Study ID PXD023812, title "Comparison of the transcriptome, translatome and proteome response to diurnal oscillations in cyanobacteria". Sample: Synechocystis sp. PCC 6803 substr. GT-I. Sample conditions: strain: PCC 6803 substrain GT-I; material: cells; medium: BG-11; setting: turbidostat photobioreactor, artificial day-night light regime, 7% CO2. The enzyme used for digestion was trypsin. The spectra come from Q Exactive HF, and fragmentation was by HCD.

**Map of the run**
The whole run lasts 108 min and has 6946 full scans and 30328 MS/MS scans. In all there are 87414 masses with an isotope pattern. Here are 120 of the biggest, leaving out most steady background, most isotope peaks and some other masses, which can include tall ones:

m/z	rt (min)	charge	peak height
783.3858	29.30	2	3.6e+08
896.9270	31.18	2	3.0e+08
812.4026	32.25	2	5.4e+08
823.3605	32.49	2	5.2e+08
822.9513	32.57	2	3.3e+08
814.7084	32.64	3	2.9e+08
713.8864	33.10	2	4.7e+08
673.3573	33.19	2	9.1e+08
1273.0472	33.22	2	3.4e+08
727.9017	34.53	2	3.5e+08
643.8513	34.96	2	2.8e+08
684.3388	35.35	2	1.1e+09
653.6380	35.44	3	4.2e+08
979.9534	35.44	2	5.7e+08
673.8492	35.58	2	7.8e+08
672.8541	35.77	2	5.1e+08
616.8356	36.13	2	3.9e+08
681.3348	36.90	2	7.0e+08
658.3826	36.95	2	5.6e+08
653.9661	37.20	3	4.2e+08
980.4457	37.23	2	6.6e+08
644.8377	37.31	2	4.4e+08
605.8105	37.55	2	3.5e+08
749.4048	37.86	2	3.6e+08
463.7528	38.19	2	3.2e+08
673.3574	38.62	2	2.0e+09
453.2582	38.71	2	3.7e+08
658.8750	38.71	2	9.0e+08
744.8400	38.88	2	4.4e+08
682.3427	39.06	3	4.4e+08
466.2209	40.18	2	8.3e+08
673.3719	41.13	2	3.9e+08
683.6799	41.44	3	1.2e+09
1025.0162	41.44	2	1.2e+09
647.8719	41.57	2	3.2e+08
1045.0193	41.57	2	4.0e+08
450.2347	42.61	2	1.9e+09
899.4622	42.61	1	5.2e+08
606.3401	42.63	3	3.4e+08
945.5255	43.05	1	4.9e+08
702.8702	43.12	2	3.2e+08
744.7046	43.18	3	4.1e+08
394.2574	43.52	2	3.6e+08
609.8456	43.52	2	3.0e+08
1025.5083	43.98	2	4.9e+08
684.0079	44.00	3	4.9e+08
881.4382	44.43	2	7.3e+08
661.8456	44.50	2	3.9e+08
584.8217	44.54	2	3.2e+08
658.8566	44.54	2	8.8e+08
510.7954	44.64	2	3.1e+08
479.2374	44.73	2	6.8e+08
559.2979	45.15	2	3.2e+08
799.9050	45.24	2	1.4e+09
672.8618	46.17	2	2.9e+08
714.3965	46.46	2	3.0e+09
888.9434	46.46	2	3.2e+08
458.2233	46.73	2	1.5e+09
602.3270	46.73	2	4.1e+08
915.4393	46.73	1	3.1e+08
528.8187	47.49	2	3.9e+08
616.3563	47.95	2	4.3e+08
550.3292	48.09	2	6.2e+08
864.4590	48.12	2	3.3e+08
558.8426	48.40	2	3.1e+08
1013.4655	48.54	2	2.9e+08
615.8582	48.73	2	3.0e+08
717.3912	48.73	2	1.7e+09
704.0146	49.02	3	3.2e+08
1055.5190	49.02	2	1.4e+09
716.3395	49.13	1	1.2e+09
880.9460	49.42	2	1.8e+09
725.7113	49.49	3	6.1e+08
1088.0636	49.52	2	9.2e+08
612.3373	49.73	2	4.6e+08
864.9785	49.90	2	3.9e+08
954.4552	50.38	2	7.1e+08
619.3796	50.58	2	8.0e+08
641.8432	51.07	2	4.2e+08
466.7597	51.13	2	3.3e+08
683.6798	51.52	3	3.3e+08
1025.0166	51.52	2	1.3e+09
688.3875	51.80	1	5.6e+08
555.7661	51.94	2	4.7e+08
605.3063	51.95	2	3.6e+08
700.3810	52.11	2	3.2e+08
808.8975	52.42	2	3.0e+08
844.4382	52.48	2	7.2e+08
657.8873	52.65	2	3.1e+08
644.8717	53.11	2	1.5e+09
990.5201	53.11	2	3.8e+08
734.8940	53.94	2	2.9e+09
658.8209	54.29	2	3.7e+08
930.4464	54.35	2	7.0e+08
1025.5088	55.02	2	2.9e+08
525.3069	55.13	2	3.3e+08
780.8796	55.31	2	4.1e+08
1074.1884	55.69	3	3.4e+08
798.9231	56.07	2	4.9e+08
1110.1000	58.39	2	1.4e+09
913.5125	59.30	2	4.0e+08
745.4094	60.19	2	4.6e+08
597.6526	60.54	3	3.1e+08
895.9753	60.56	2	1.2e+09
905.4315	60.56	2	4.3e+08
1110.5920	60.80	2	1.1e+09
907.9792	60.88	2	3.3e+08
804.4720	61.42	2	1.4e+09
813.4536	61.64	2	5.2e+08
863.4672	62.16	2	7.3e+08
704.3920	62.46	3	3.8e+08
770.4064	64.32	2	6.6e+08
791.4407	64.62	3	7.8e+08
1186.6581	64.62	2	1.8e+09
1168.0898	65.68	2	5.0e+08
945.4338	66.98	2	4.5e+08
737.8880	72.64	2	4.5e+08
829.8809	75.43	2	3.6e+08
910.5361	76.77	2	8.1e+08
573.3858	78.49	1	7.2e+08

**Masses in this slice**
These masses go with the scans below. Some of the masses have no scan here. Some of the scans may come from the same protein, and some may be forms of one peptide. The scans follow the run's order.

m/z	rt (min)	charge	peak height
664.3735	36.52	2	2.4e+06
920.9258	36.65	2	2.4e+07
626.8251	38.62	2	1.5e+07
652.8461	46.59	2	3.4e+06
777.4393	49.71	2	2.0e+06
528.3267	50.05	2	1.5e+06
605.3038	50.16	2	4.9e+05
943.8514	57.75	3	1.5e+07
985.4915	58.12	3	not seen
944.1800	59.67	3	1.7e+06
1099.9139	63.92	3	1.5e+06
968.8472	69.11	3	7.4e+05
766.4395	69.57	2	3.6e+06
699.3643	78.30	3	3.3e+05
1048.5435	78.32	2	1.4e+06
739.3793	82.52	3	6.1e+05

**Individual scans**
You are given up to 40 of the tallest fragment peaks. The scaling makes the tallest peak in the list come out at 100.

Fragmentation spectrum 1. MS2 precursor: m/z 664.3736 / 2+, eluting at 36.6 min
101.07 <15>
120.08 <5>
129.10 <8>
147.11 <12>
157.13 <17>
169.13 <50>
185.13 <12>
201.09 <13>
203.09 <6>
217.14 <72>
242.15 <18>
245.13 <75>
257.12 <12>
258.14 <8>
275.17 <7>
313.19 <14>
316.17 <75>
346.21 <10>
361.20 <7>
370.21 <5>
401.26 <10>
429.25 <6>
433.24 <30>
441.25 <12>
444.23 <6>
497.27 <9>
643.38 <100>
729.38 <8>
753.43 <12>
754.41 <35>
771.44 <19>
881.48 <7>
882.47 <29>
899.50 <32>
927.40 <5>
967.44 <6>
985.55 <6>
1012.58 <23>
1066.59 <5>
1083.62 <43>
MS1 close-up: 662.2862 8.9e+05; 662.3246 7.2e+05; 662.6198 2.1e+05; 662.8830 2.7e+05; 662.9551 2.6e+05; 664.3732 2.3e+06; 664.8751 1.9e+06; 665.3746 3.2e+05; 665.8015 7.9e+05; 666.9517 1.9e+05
Leading candidate: LMALQQPISAQK
Estimated probability: 0.99
Source protein: Ribosomal protein uS12 methylthiotransferase RimO (rimO, Q55803)
Assignments:
147.11  y1+
275.17  y2+
346.21  y3+
433.24  y4+
643.38  y6+
771.44  y7+
899.50  y8+
1012.58  y9+
1083.62  y10+
245.13  b2+
316.17  b3+
429.25  b4+
129.10  y1-H2O+
258.14  y2-NH3+
313.19  y6-H2O++
753.43  y7-H2O+
754.41  y7-NH3+
881.48  y8-H2O+
882.47  y8-NH3+
441.25  y8-H2O++
1066.59  y10-NH3+
217.14  a2+
401.26  a4+
157.13  internal AL-CO
185.13  internal AL
203.09  internal MA
242.15  internal LQ
257.12  internal QQ
370.21  internal LQQ
444.23  internal MALQ
497.27  internal PISAQ
101.07  imm Q

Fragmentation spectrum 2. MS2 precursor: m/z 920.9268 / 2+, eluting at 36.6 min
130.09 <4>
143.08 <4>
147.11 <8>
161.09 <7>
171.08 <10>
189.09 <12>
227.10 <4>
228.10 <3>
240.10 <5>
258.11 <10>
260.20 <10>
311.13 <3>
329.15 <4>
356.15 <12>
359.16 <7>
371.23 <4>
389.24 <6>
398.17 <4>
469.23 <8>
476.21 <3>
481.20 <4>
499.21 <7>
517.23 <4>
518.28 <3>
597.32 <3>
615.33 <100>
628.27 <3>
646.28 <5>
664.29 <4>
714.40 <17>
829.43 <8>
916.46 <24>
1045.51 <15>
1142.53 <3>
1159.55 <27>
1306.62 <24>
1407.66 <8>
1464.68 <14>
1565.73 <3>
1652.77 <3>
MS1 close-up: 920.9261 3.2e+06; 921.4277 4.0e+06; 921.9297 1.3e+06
Leading candidate: STSTGTFNESDVPEEIK
Estimated probability: 0.99
Source protein: Sensory transduction histidine kinase (slr0073, Q55788)
Assignments:
147.11  y1+
260.20  y2+
389.24  y3+
518.28  y4+
615.33  y5+
714.40  y6+
829.43  y7+
916.46  y8+
1045.51  y9+
1159.55  y10+
1306.62  y11+
1407.66  y12+
1464.68  y13+
1565.73  y14+
1652.77  y15+
189.09  b2+
130.09  y1-NH3+
371.23  y3-H2O+
597.32  y5-H2O+
1142.53  y10-NH3+
171.08  b2-H2O+
258.11  b3-H2O+
359.16  b4-H2O+
517.23  b6-H2O+
664.29  b7-H2O+
161.09  a2+
227.10  internal PE
356.15  internal PEE
469.23  internal PEEI

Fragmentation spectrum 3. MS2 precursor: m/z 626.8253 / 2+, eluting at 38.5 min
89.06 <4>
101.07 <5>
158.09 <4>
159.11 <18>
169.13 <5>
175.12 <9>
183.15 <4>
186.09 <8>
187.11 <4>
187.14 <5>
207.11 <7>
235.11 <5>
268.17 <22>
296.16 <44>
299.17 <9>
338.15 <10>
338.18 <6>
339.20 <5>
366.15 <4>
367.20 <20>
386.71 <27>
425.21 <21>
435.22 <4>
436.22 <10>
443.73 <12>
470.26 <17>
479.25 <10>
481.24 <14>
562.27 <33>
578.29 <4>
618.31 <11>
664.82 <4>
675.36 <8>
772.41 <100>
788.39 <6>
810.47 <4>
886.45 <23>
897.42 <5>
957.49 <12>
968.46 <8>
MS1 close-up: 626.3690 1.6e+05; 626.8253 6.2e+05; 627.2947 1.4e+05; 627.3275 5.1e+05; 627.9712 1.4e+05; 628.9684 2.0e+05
Leading candidate: [-17.0265]-QAIANPLHSYR
Estimated probability: 0.99
Source protein: Sensory transduction histidine kinase (slr0073, Q55788)
Assignments:
175.12  y1+
338.18  y2+
425.21  y3+
562.27  y4+
675.36  y5+
772.41  y6+
386.71  y6++
886.45  y7+
443.73  y7++
957.49  y8+
479.25  y8++
296.16  b3+
367.20  b4+
481.24  b5+
578.29  b6+
158.09  y1-NH3+
435.22  y7-NH3++
268.17  a3+
339.20  a4+
618.31  precursor-NH3++
186.09  internal AN
299.17  internal IAN
101.07  imm Q

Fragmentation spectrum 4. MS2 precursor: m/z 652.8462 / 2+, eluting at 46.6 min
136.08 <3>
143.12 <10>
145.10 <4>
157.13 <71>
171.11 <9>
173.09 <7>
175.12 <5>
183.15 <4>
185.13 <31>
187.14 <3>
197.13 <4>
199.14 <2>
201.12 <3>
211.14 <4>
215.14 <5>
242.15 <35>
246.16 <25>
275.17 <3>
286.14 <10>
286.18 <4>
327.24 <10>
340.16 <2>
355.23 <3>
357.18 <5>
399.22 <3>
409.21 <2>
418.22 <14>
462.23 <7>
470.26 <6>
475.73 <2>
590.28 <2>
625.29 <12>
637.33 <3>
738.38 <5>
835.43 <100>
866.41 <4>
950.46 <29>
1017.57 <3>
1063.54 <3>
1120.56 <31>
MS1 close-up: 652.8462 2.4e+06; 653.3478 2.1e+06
Leading candidate: AIGLDPLYTDAR
Estimated probability: 0.99
Source protein: Ribonucleoside-diphosphate reductase subunit beta (slr0591, P74732)
Assignments:
175.12  y1+
246.16  y2+
462.23  y4+
625.29  y5+
738.38  y6+
835.43  y7+
418.22  y7++
950.46  y8+
475.73  y8++
1063.54  y9+
1120.56  y10+
185.13  b2+
242.15  b3+
355.23  b4+
470.26  b5+
157.13  a2+
327.24  a4+
143.12  internal IG-CO
171.11  internal IG
183.15  internal PL-CO
211.14  internal PL
286.14  internal GLD
399.22  internal IGLD
590.28  internal PLYTD
136.08  imm Y

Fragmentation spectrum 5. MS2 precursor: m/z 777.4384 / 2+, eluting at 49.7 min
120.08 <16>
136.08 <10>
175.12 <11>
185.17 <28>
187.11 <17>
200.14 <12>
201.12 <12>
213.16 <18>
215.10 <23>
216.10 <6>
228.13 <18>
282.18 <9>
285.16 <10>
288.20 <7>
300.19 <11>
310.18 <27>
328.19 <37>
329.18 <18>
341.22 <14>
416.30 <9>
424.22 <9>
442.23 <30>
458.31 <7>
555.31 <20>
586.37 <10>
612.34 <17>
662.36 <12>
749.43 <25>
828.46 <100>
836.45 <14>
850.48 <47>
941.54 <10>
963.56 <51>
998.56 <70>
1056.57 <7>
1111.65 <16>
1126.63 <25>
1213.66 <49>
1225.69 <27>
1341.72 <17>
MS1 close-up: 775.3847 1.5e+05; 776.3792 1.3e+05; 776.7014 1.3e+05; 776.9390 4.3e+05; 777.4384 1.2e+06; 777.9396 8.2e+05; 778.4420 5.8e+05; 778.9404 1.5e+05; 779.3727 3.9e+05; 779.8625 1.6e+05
Leading candidate: VLQSYLTYQAVLR
Estimated probability: 0.99
Source protein: RuBisCO chaperone RbcX (rbcX, Q55670)
Assignments:
175.12  y1+
288.20  y2+
458.31  y4+
586.37  y5+
749.43  y6+
850.48  y7+
963.56  y8+
1126.63  y9+
1213.66  y10+
1341.72  y11+
213.16  b2+
341.22  b3+
662.36  y11-H2O++
185.17  a2+
329.18  internal LQS
136.08  imm Y

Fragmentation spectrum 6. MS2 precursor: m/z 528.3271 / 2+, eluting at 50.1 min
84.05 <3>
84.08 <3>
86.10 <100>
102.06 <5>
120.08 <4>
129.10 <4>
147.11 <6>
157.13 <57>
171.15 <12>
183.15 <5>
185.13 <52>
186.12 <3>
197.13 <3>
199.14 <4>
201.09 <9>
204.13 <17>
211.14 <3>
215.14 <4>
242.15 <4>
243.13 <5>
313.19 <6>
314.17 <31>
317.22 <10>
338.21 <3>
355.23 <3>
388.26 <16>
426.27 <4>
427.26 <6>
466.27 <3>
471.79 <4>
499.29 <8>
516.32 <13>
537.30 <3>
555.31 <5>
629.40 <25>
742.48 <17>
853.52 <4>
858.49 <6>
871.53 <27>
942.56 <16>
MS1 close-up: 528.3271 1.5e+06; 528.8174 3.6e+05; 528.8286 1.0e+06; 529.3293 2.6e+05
Leading candidate: LAELLQALGK
Estimated probability: 0.99
Source protein: Ribosomal protein uS12 methylthiotransferase RimO (rimO, Q55803)
Assignments:
147.11  y1+
204.13  y2+
317.22  y3+
388.26  y4+
516.32  y5+
629.40  y6+
742.48  y7+
871.53  y8+
942.56  y9+
185.13  b2+
314.17  b3+
427.26  b4+
129.10  y1-H2O+
186.12  y2-H2O+
499.29  y5-NH3+
853.52  y8-H2O+
157.13  a2+
201.09  internal AE
215.14  internal EL-CO
242.15  internal LQ
243.13  internal EL
313.19  internal LQA
355.23  internal LLQ
426.27  internal LLQA
84.05  imm E-H2O
84.08  imm K-NH3
86.10  imm L/I
102.06  imm E

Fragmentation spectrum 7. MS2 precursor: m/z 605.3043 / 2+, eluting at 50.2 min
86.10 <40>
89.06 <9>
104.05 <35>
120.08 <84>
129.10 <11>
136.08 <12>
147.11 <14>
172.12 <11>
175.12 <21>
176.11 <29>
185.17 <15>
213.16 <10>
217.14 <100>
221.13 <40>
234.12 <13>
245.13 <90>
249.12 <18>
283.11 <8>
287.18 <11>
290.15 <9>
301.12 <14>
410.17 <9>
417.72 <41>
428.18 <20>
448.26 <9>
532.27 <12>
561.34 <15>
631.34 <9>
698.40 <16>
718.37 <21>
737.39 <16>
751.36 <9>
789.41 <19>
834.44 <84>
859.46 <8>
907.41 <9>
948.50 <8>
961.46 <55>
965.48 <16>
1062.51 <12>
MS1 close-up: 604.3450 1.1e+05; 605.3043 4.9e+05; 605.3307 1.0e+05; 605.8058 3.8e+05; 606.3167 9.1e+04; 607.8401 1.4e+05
Leading candidate: MLMPGSADIFK
Estimated probability: 0.90
Source protein: Ribonucleoside-diphosphate reductase subunit beta (slr0591, P74732)
Assignments:
147.11  y1+
737.39  y7+
834.44  y8+
417.72  y8++
965.48  y9+
245.13  b2+
129.10  y1-H2O+
217.14  a2+
428.18  internal PGSAD
86.10  imm L/I
104.05  imm M
120.08  imm F

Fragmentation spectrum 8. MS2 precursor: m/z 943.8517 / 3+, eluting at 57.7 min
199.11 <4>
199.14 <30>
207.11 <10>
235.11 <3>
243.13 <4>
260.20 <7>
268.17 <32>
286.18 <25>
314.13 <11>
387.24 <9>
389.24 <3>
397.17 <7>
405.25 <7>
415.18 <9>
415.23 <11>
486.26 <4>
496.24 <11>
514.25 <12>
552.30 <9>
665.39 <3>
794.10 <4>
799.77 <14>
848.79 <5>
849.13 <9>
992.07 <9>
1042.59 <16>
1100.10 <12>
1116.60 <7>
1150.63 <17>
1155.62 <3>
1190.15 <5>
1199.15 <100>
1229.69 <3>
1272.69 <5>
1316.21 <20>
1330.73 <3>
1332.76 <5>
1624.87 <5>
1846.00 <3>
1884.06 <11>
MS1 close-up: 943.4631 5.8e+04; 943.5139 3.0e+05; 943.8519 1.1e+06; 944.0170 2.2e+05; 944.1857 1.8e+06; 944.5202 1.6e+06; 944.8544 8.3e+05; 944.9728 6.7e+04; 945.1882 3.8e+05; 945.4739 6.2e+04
Leading candidate: VVSFPTDTVPALAVRPENSALIYELK
Estimated probability: 0.90
Source protein: L-threonylcarbamoyladenylate synthase (sll1866, P74144)
Assignments:
260.20  y2+
389.24  y3+
552.30  y4+
665.39  y5+
1884.06  y17+
992.07  y18++
1042.59  y19++
1100.10  y20++
1150.63  y21++
1199.15  y22++
1272.69  y23++
848.79  y23+++
1316.21  y24++
199.14  b2+
286.18  b3+
1190.15  y22-H2O++
268.17  b3-H2O+
415.23  b4-H2O+
199.11  internal PT
207.11  internal SF-CO
235.11  internal SF
314.13  internal PTD
415.18  internal PTDT
514.25  internal PTDTV
849.13  y23+++ isotope
Likely co-fragmented peptide: LEIAETLTQNADLIVSR [z=2] - b2+ 243.13, y10+ 1116.60, y11+ 1229.69, y12+ 1330.73, b15+ 1624.87

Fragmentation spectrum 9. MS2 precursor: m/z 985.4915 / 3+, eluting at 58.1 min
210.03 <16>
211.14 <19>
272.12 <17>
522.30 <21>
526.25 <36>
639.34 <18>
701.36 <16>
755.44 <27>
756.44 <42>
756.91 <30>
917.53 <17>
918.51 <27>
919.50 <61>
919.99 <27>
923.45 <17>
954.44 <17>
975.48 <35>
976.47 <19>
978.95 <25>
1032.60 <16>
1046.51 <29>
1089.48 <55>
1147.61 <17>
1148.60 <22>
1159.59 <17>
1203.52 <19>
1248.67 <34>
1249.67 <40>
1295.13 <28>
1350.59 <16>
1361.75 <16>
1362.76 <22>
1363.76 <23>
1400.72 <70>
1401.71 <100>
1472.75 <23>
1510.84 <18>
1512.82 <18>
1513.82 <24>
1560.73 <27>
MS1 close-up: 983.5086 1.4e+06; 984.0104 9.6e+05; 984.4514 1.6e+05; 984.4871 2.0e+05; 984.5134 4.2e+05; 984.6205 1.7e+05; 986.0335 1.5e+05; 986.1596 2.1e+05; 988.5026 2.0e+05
Leading candidate: VVSTVNPTAPMPVTPIFNPTGN[+0.9840]DSVENR
Estimated probability: 0.30
Alternatives: VVSTVNPTAPMPVTPIFNPTGNDSVEN[+0.9840]R [0.25]
Same sequence; the site is what is uncertain.
Source protein: Ribonucleoside-diphosphate reductase subunit beta (slr0591, P74732), if the peptide is right
Assignments, taking the likeliest candidate:
1089.48  y10+
1203.52  y11+
1350.59  y12+
1560.73  y14+

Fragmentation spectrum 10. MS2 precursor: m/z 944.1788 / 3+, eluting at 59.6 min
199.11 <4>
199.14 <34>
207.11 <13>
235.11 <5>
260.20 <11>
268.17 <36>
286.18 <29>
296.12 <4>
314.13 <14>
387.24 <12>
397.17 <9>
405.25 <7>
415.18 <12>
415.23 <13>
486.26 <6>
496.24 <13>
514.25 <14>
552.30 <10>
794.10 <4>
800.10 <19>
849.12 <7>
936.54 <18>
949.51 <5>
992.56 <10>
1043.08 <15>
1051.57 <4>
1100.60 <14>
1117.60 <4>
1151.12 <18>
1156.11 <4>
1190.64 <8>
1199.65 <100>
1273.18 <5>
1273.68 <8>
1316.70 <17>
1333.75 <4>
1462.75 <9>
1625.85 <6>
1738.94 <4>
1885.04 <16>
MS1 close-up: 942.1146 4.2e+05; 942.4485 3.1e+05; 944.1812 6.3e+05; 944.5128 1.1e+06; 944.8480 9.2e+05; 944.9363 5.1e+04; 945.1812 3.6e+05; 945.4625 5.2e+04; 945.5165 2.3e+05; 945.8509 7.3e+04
Relative to scan 8, this peptide measures about 0.98 Da heavier. The peaks in common include scan 8's b2+, b3+, y2+ and y4+. Shifted by that mass, divided by the ion's charge: scan 8's y17+ to 1885.04, y18++ to 992.56, y19++ to 1043.08, y20++ to 1100.60, y21++ to 1151.12.
Leading candidate: VVSFPTDTVPALAVRPEN[+0.9840]SALIYELK
Estimated probability: 0.90
Source protein: L-threonylcarbamoyladenylate synthase (sll1866, P74144)
Assignments:
260.20  y2+
552.30  y4+
936.54  y8+
1051.57  y9+
1885.04  y17+
992.56  y18++
1043.08  y19++
1100.60  y20++
1151.12  y21++
1199.65  y22++
1273.18  y23++
849.12  y23+++
1316.70  y24++
199.14  b2+
286.18  b3+
1190.64  y22-H2O++
268.17  b3-H2O+
415.23  b4-H2O+
199.11  internal PT
207.11  internal SF-CO
235.11  internal SF
296.12  internal PTD-H2O
314.13  internal PTD
415.18  internal PTDT
514.25  internal PTDTV
1273.68  y23++ isotope

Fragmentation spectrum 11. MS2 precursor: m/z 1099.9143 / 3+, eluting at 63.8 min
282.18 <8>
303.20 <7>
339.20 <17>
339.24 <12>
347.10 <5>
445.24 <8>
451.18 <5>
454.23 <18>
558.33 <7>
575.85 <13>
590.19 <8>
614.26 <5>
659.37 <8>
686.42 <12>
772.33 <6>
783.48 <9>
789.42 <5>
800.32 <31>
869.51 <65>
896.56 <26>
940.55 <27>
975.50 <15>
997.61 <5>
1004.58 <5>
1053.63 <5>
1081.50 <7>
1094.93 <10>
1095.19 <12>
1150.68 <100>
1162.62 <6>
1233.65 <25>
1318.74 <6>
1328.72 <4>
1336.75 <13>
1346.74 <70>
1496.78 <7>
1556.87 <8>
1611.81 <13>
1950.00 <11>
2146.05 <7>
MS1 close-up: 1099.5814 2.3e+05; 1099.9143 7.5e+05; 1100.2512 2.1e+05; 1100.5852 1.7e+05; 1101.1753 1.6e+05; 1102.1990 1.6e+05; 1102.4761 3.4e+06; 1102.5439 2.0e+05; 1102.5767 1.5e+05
Leading candidate: SFDTPLKPYLAIPIQDC[+57.0215]GEPLAPINLEGVK via the M+2 peak
Estimated probability: 0.99
Source protein: D-alanyl-D-alanine dipeptidase (ddpX, P74268)
Assignments:
303.20  y3+
659.37  y6+
869.51  y8+
940.55  y9+
1053.63  y10+
1150.68  y11+
575.85  y11++
1336.75  y13+
1496.78  y14+
1611.81  y15+
1950.00  y18+
975.50  y18++
451.18  b4+
789.42  b7+
1162.62  b10+
1233.65  b11+
1346.74  b12+
1556.87  b14+
2146.05  b19+
1318.74  y13-H2O+
1328.72  b12-H2O+
282.18  internal AIP
339.20  internal PIQ
339.24  internal PLK
347.10  internal C[+57.0215]GE
445.24  internal PYLA
454.23  internal PIQD
558.33  internal PYLAI
614.26  internal PIQDC[+57.0215]

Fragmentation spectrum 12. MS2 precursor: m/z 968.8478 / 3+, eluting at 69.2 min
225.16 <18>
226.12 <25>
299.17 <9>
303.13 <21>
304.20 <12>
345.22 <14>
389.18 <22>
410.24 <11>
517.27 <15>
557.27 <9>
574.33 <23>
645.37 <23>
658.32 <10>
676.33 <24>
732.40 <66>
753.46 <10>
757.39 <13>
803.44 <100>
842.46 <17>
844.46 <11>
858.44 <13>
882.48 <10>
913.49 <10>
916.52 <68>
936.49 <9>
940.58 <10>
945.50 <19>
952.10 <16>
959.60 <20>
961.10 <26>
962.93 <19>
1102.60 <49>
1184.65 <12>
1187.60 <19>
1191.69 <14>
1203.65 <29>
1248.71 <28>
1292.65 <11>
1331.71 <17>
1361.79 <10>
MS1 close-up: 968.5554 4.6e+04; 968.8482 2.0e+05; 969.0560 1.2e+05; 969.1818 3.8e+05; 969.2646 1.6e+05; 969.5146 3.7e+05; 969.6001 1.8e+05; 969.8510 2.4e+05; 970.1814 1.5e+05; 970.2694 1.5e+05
Leading candidate: GIVPQYSVTPYSPLAQTWLASATQGLR
Estimated probability: 0.90
Source protein: Slr0060 protein (slr0060, Q55151)
Assignments:
345.22  y3+
574.33  y5+
645.37  y6+
732.40  y7+
803.44  y8+
916.52  y9+
1102.60  y10+
1203.65  y11+
1331.71  y12+
844.46  b8+
945.50  b9+
1292.65  b12+
1187.60  b11-H2O+
226.12  internal PQ
299.17  internal QGL
389.18  internal PQY
410.24  internal PLAQ
676.33  internal PQYSVT

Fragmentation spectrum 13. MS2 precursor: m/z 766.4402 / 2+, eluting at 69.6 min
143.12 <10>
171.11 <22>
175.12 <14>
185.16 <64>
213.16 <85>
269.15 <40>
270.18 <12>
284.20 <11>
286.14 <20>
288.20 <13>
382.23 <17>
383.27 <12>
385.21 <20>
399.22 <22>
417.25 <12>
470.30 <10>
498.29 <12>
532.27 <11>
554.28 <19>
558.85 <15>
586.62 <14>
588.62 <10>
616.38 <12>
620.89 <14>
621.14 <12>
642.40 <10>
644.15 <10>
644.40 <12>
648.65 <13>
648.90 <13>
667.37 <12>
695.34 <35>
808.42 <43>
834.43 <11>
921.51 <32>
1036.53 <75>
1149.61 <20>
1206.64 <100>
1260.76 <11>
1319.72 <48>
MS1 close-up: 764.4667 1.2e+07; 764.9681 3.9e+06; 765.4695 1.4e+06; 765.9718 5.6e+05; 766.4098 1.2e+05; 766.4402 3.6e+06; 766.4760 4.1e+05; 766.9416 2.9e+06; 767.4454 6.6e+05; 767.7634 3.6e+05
Leading candidate: VLIGLDLLYDEIR
Estimated probability: 0.99
Source protein: Circadian clock oscillator protein KaiB1 (kaiB1, P74645)
Assignments:
175.12  y1+
288.20  y2+
417.25  y3+
532.27  y4+
695.34  y5+
808.42  y6+
921.51  y7+
1036.53  y8+
1149.61  y9+
1206.64  y10+
1319.72  y11+
213.16  b2+
383.27  b4+
185.16  a2+
143.12  internal IG-CO
171.11  internal IG
284.20  internal LIG
286.14  internal GLD
399.22  internal IGLD

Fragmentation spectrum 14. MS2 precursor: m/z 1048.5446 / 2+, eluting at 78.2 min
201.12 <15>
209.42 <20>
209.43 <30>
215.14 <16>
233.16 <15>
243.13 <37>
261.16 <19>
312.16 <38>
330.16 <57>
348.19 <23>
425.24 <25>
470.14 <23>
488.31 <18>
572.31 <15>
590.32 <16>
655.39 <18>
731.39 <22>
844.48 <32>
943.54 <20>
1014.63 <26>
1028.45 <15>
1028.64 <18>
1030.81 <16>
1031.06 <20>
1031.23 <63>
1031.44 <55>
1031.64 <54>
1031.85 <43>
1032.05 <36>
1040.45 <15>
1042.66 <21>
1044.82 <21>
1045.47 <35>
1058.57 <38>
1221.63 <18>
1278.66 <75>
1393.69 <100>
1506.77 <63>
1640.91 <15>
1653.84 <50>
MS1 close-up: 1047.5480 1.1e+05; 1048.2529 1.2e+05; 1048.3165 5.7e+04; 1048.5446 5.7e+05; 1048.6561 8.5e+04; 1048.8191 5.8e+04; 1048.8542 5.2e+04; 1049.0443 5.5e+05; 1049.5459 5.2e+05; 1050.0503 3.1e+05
Leading candidate: LESLFLN[+0.9840]GYDVLQDLVEK
Estimated probability: 0.90
Source protein: Sensory transduction histidine kinase (slr0073, Q55788)
Assignments:
488.31  y4+
731.39  y6+
844.48  y7+
943.54  y8+
1058.57  y9+
1221.63  y10+
1278.66  y11+
1393.69  y12+
1506.77  y13+
1653.84  y14+
243.13  b2+
330.16  b3+
590.32  b5+
312.16  b3-H2O+
425.24  b4-H2O+
572.31  b5-H2O+
215.14  a2+
201.12  internal SL
233.16  internal LF-CO
261.16  internal LF
348.19  internal SLF

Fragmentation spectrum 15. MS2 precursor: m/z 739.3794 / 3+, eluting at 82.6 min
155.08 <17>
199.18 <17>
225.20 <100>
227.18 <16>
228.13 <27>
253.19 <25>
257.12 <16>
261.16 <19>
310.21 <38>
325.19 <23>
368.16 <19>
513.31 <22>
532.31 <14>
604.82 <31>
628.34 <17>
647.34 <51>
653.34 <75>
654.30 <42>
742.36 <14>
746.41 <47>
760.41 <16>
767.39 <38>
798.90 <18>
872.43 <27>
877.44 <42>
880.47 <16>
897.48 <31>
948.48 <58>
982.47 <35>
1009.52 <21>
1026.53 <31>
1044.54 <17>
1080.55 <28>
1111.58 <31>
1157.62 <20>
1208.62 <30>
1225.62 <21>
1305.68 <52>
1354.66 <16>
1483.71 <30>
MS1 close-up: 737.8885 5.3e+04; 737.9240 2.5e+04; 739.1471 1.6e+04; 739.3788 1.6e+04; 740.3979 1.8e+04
Leading candidate: [+26.0157]-ILGYFIEEAQEHLETLER
Estimated probability: 0.70
Source protein: Sensory transduction histidine kinase (slr0073, Q55788), if the peptide is right
Assignments:
647.34  y5+
760.41  y6+
897.48  y7+
1026.53  y8+
1225.62  y10+
1354.66  y11+
1483.71  y12+
742.36  y12++
798.90  y13++
872.43  y14++
982.47  y16++
253.19  b2+
310.21  b3+
1044.54  b9-H2O+
948.48  b16-NH3++
225.20  a2+
368.16  internal GYF

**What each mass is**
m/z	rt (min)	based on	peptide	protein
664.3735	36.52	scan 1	LMALQQPISAQK	rimO
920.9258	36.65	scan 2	STSTGTFNESDVPEEIK	Sensory transduction histidine kinase (Q55788)
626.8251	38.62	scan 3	[-17.0265]-QAIANPLHSYR	Sensory transduction histidine kinase (Q55788)
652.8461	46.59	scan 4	AIGLDPLYTDAR	Ribonucleoside-diphosphate reductase subunit beta (P74732)
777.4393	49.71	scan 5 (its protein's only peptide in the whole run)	VLQSYLTYQAVLR	rbcX (rests on one peptide)
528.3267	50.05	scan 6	LAELLQALGK	rimO
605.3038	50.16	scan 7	MLMPGSADIFK	Ribonucleoside-diphosphate reductase subunit beta (P74732)
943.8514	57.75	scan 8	VVSFPTDTVPALAVRPENSALIYELK	L-threonylcarbamoyladenylate synthase (P74144)
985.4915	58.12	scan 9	VVSTVNPTAPMPVTPIFNPTGN[+0.9840]DSVENR (only a guess)	Ribonucleoside-diphosphate reductase subunit beta (P74732), if the peptide is right
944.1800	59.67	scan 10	VVSFPTDTVPALAVRPEN[+0.9840]SALIYELK	L-threonylcarbamoyladenylate synthase (P74144)
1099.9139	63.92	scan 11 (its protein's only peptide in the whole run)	SFDTPLKPYLAIPIQDC[+57.0215]GEPLAPINLEGVK via the M+2 peak	ddpX (rests on one peptide)
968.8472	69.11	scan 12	GIVPQYSVTPYSPLAQTWLASATQGLR	Slr0060 protein (Q55151)
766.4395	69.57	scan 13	VLIGLDLLYDEIR	kaiB1
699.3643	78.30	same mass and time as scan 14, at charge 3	LESLFLN[+0.9840]GYDVLQDLVEK	Sensory transduction histidine kinase (Q55788)
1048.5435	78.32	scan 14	LESLFLN[+0.9840]GYDVLQDLVEK	Sensory transduction histidine kinase (Q55788)
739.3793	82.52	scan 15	[+26.0157]-ILGYFIEEAQEHLETLER (uncertain)	Sensory transduction histidine kinase (Q55788), if the peptide is right

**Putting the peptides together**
- Scans 1 and 6: 2 peptides of Ribosomal protein uS12 methylthiotransferase RimO (rimO, Q55803). These scans cover residues 213-222 and 359-370 of its 443 residues.
- Scans 2, 3 and 14: 3 peptides of Sensory transduction histidine kinase (slr0073, Q55788). These scans cover residues 98-115, 166-182 and 230-240 of its 315 residues. Scan 15 may belong here too.
- Scans 4 and 7: 2 peptides of Ribonucleoside-diphosphate reductase subunit beta (slr0591, P74732). These scans cover residues 213-223 and 299-310 of its 355 residues. Scan 9 may belong here too.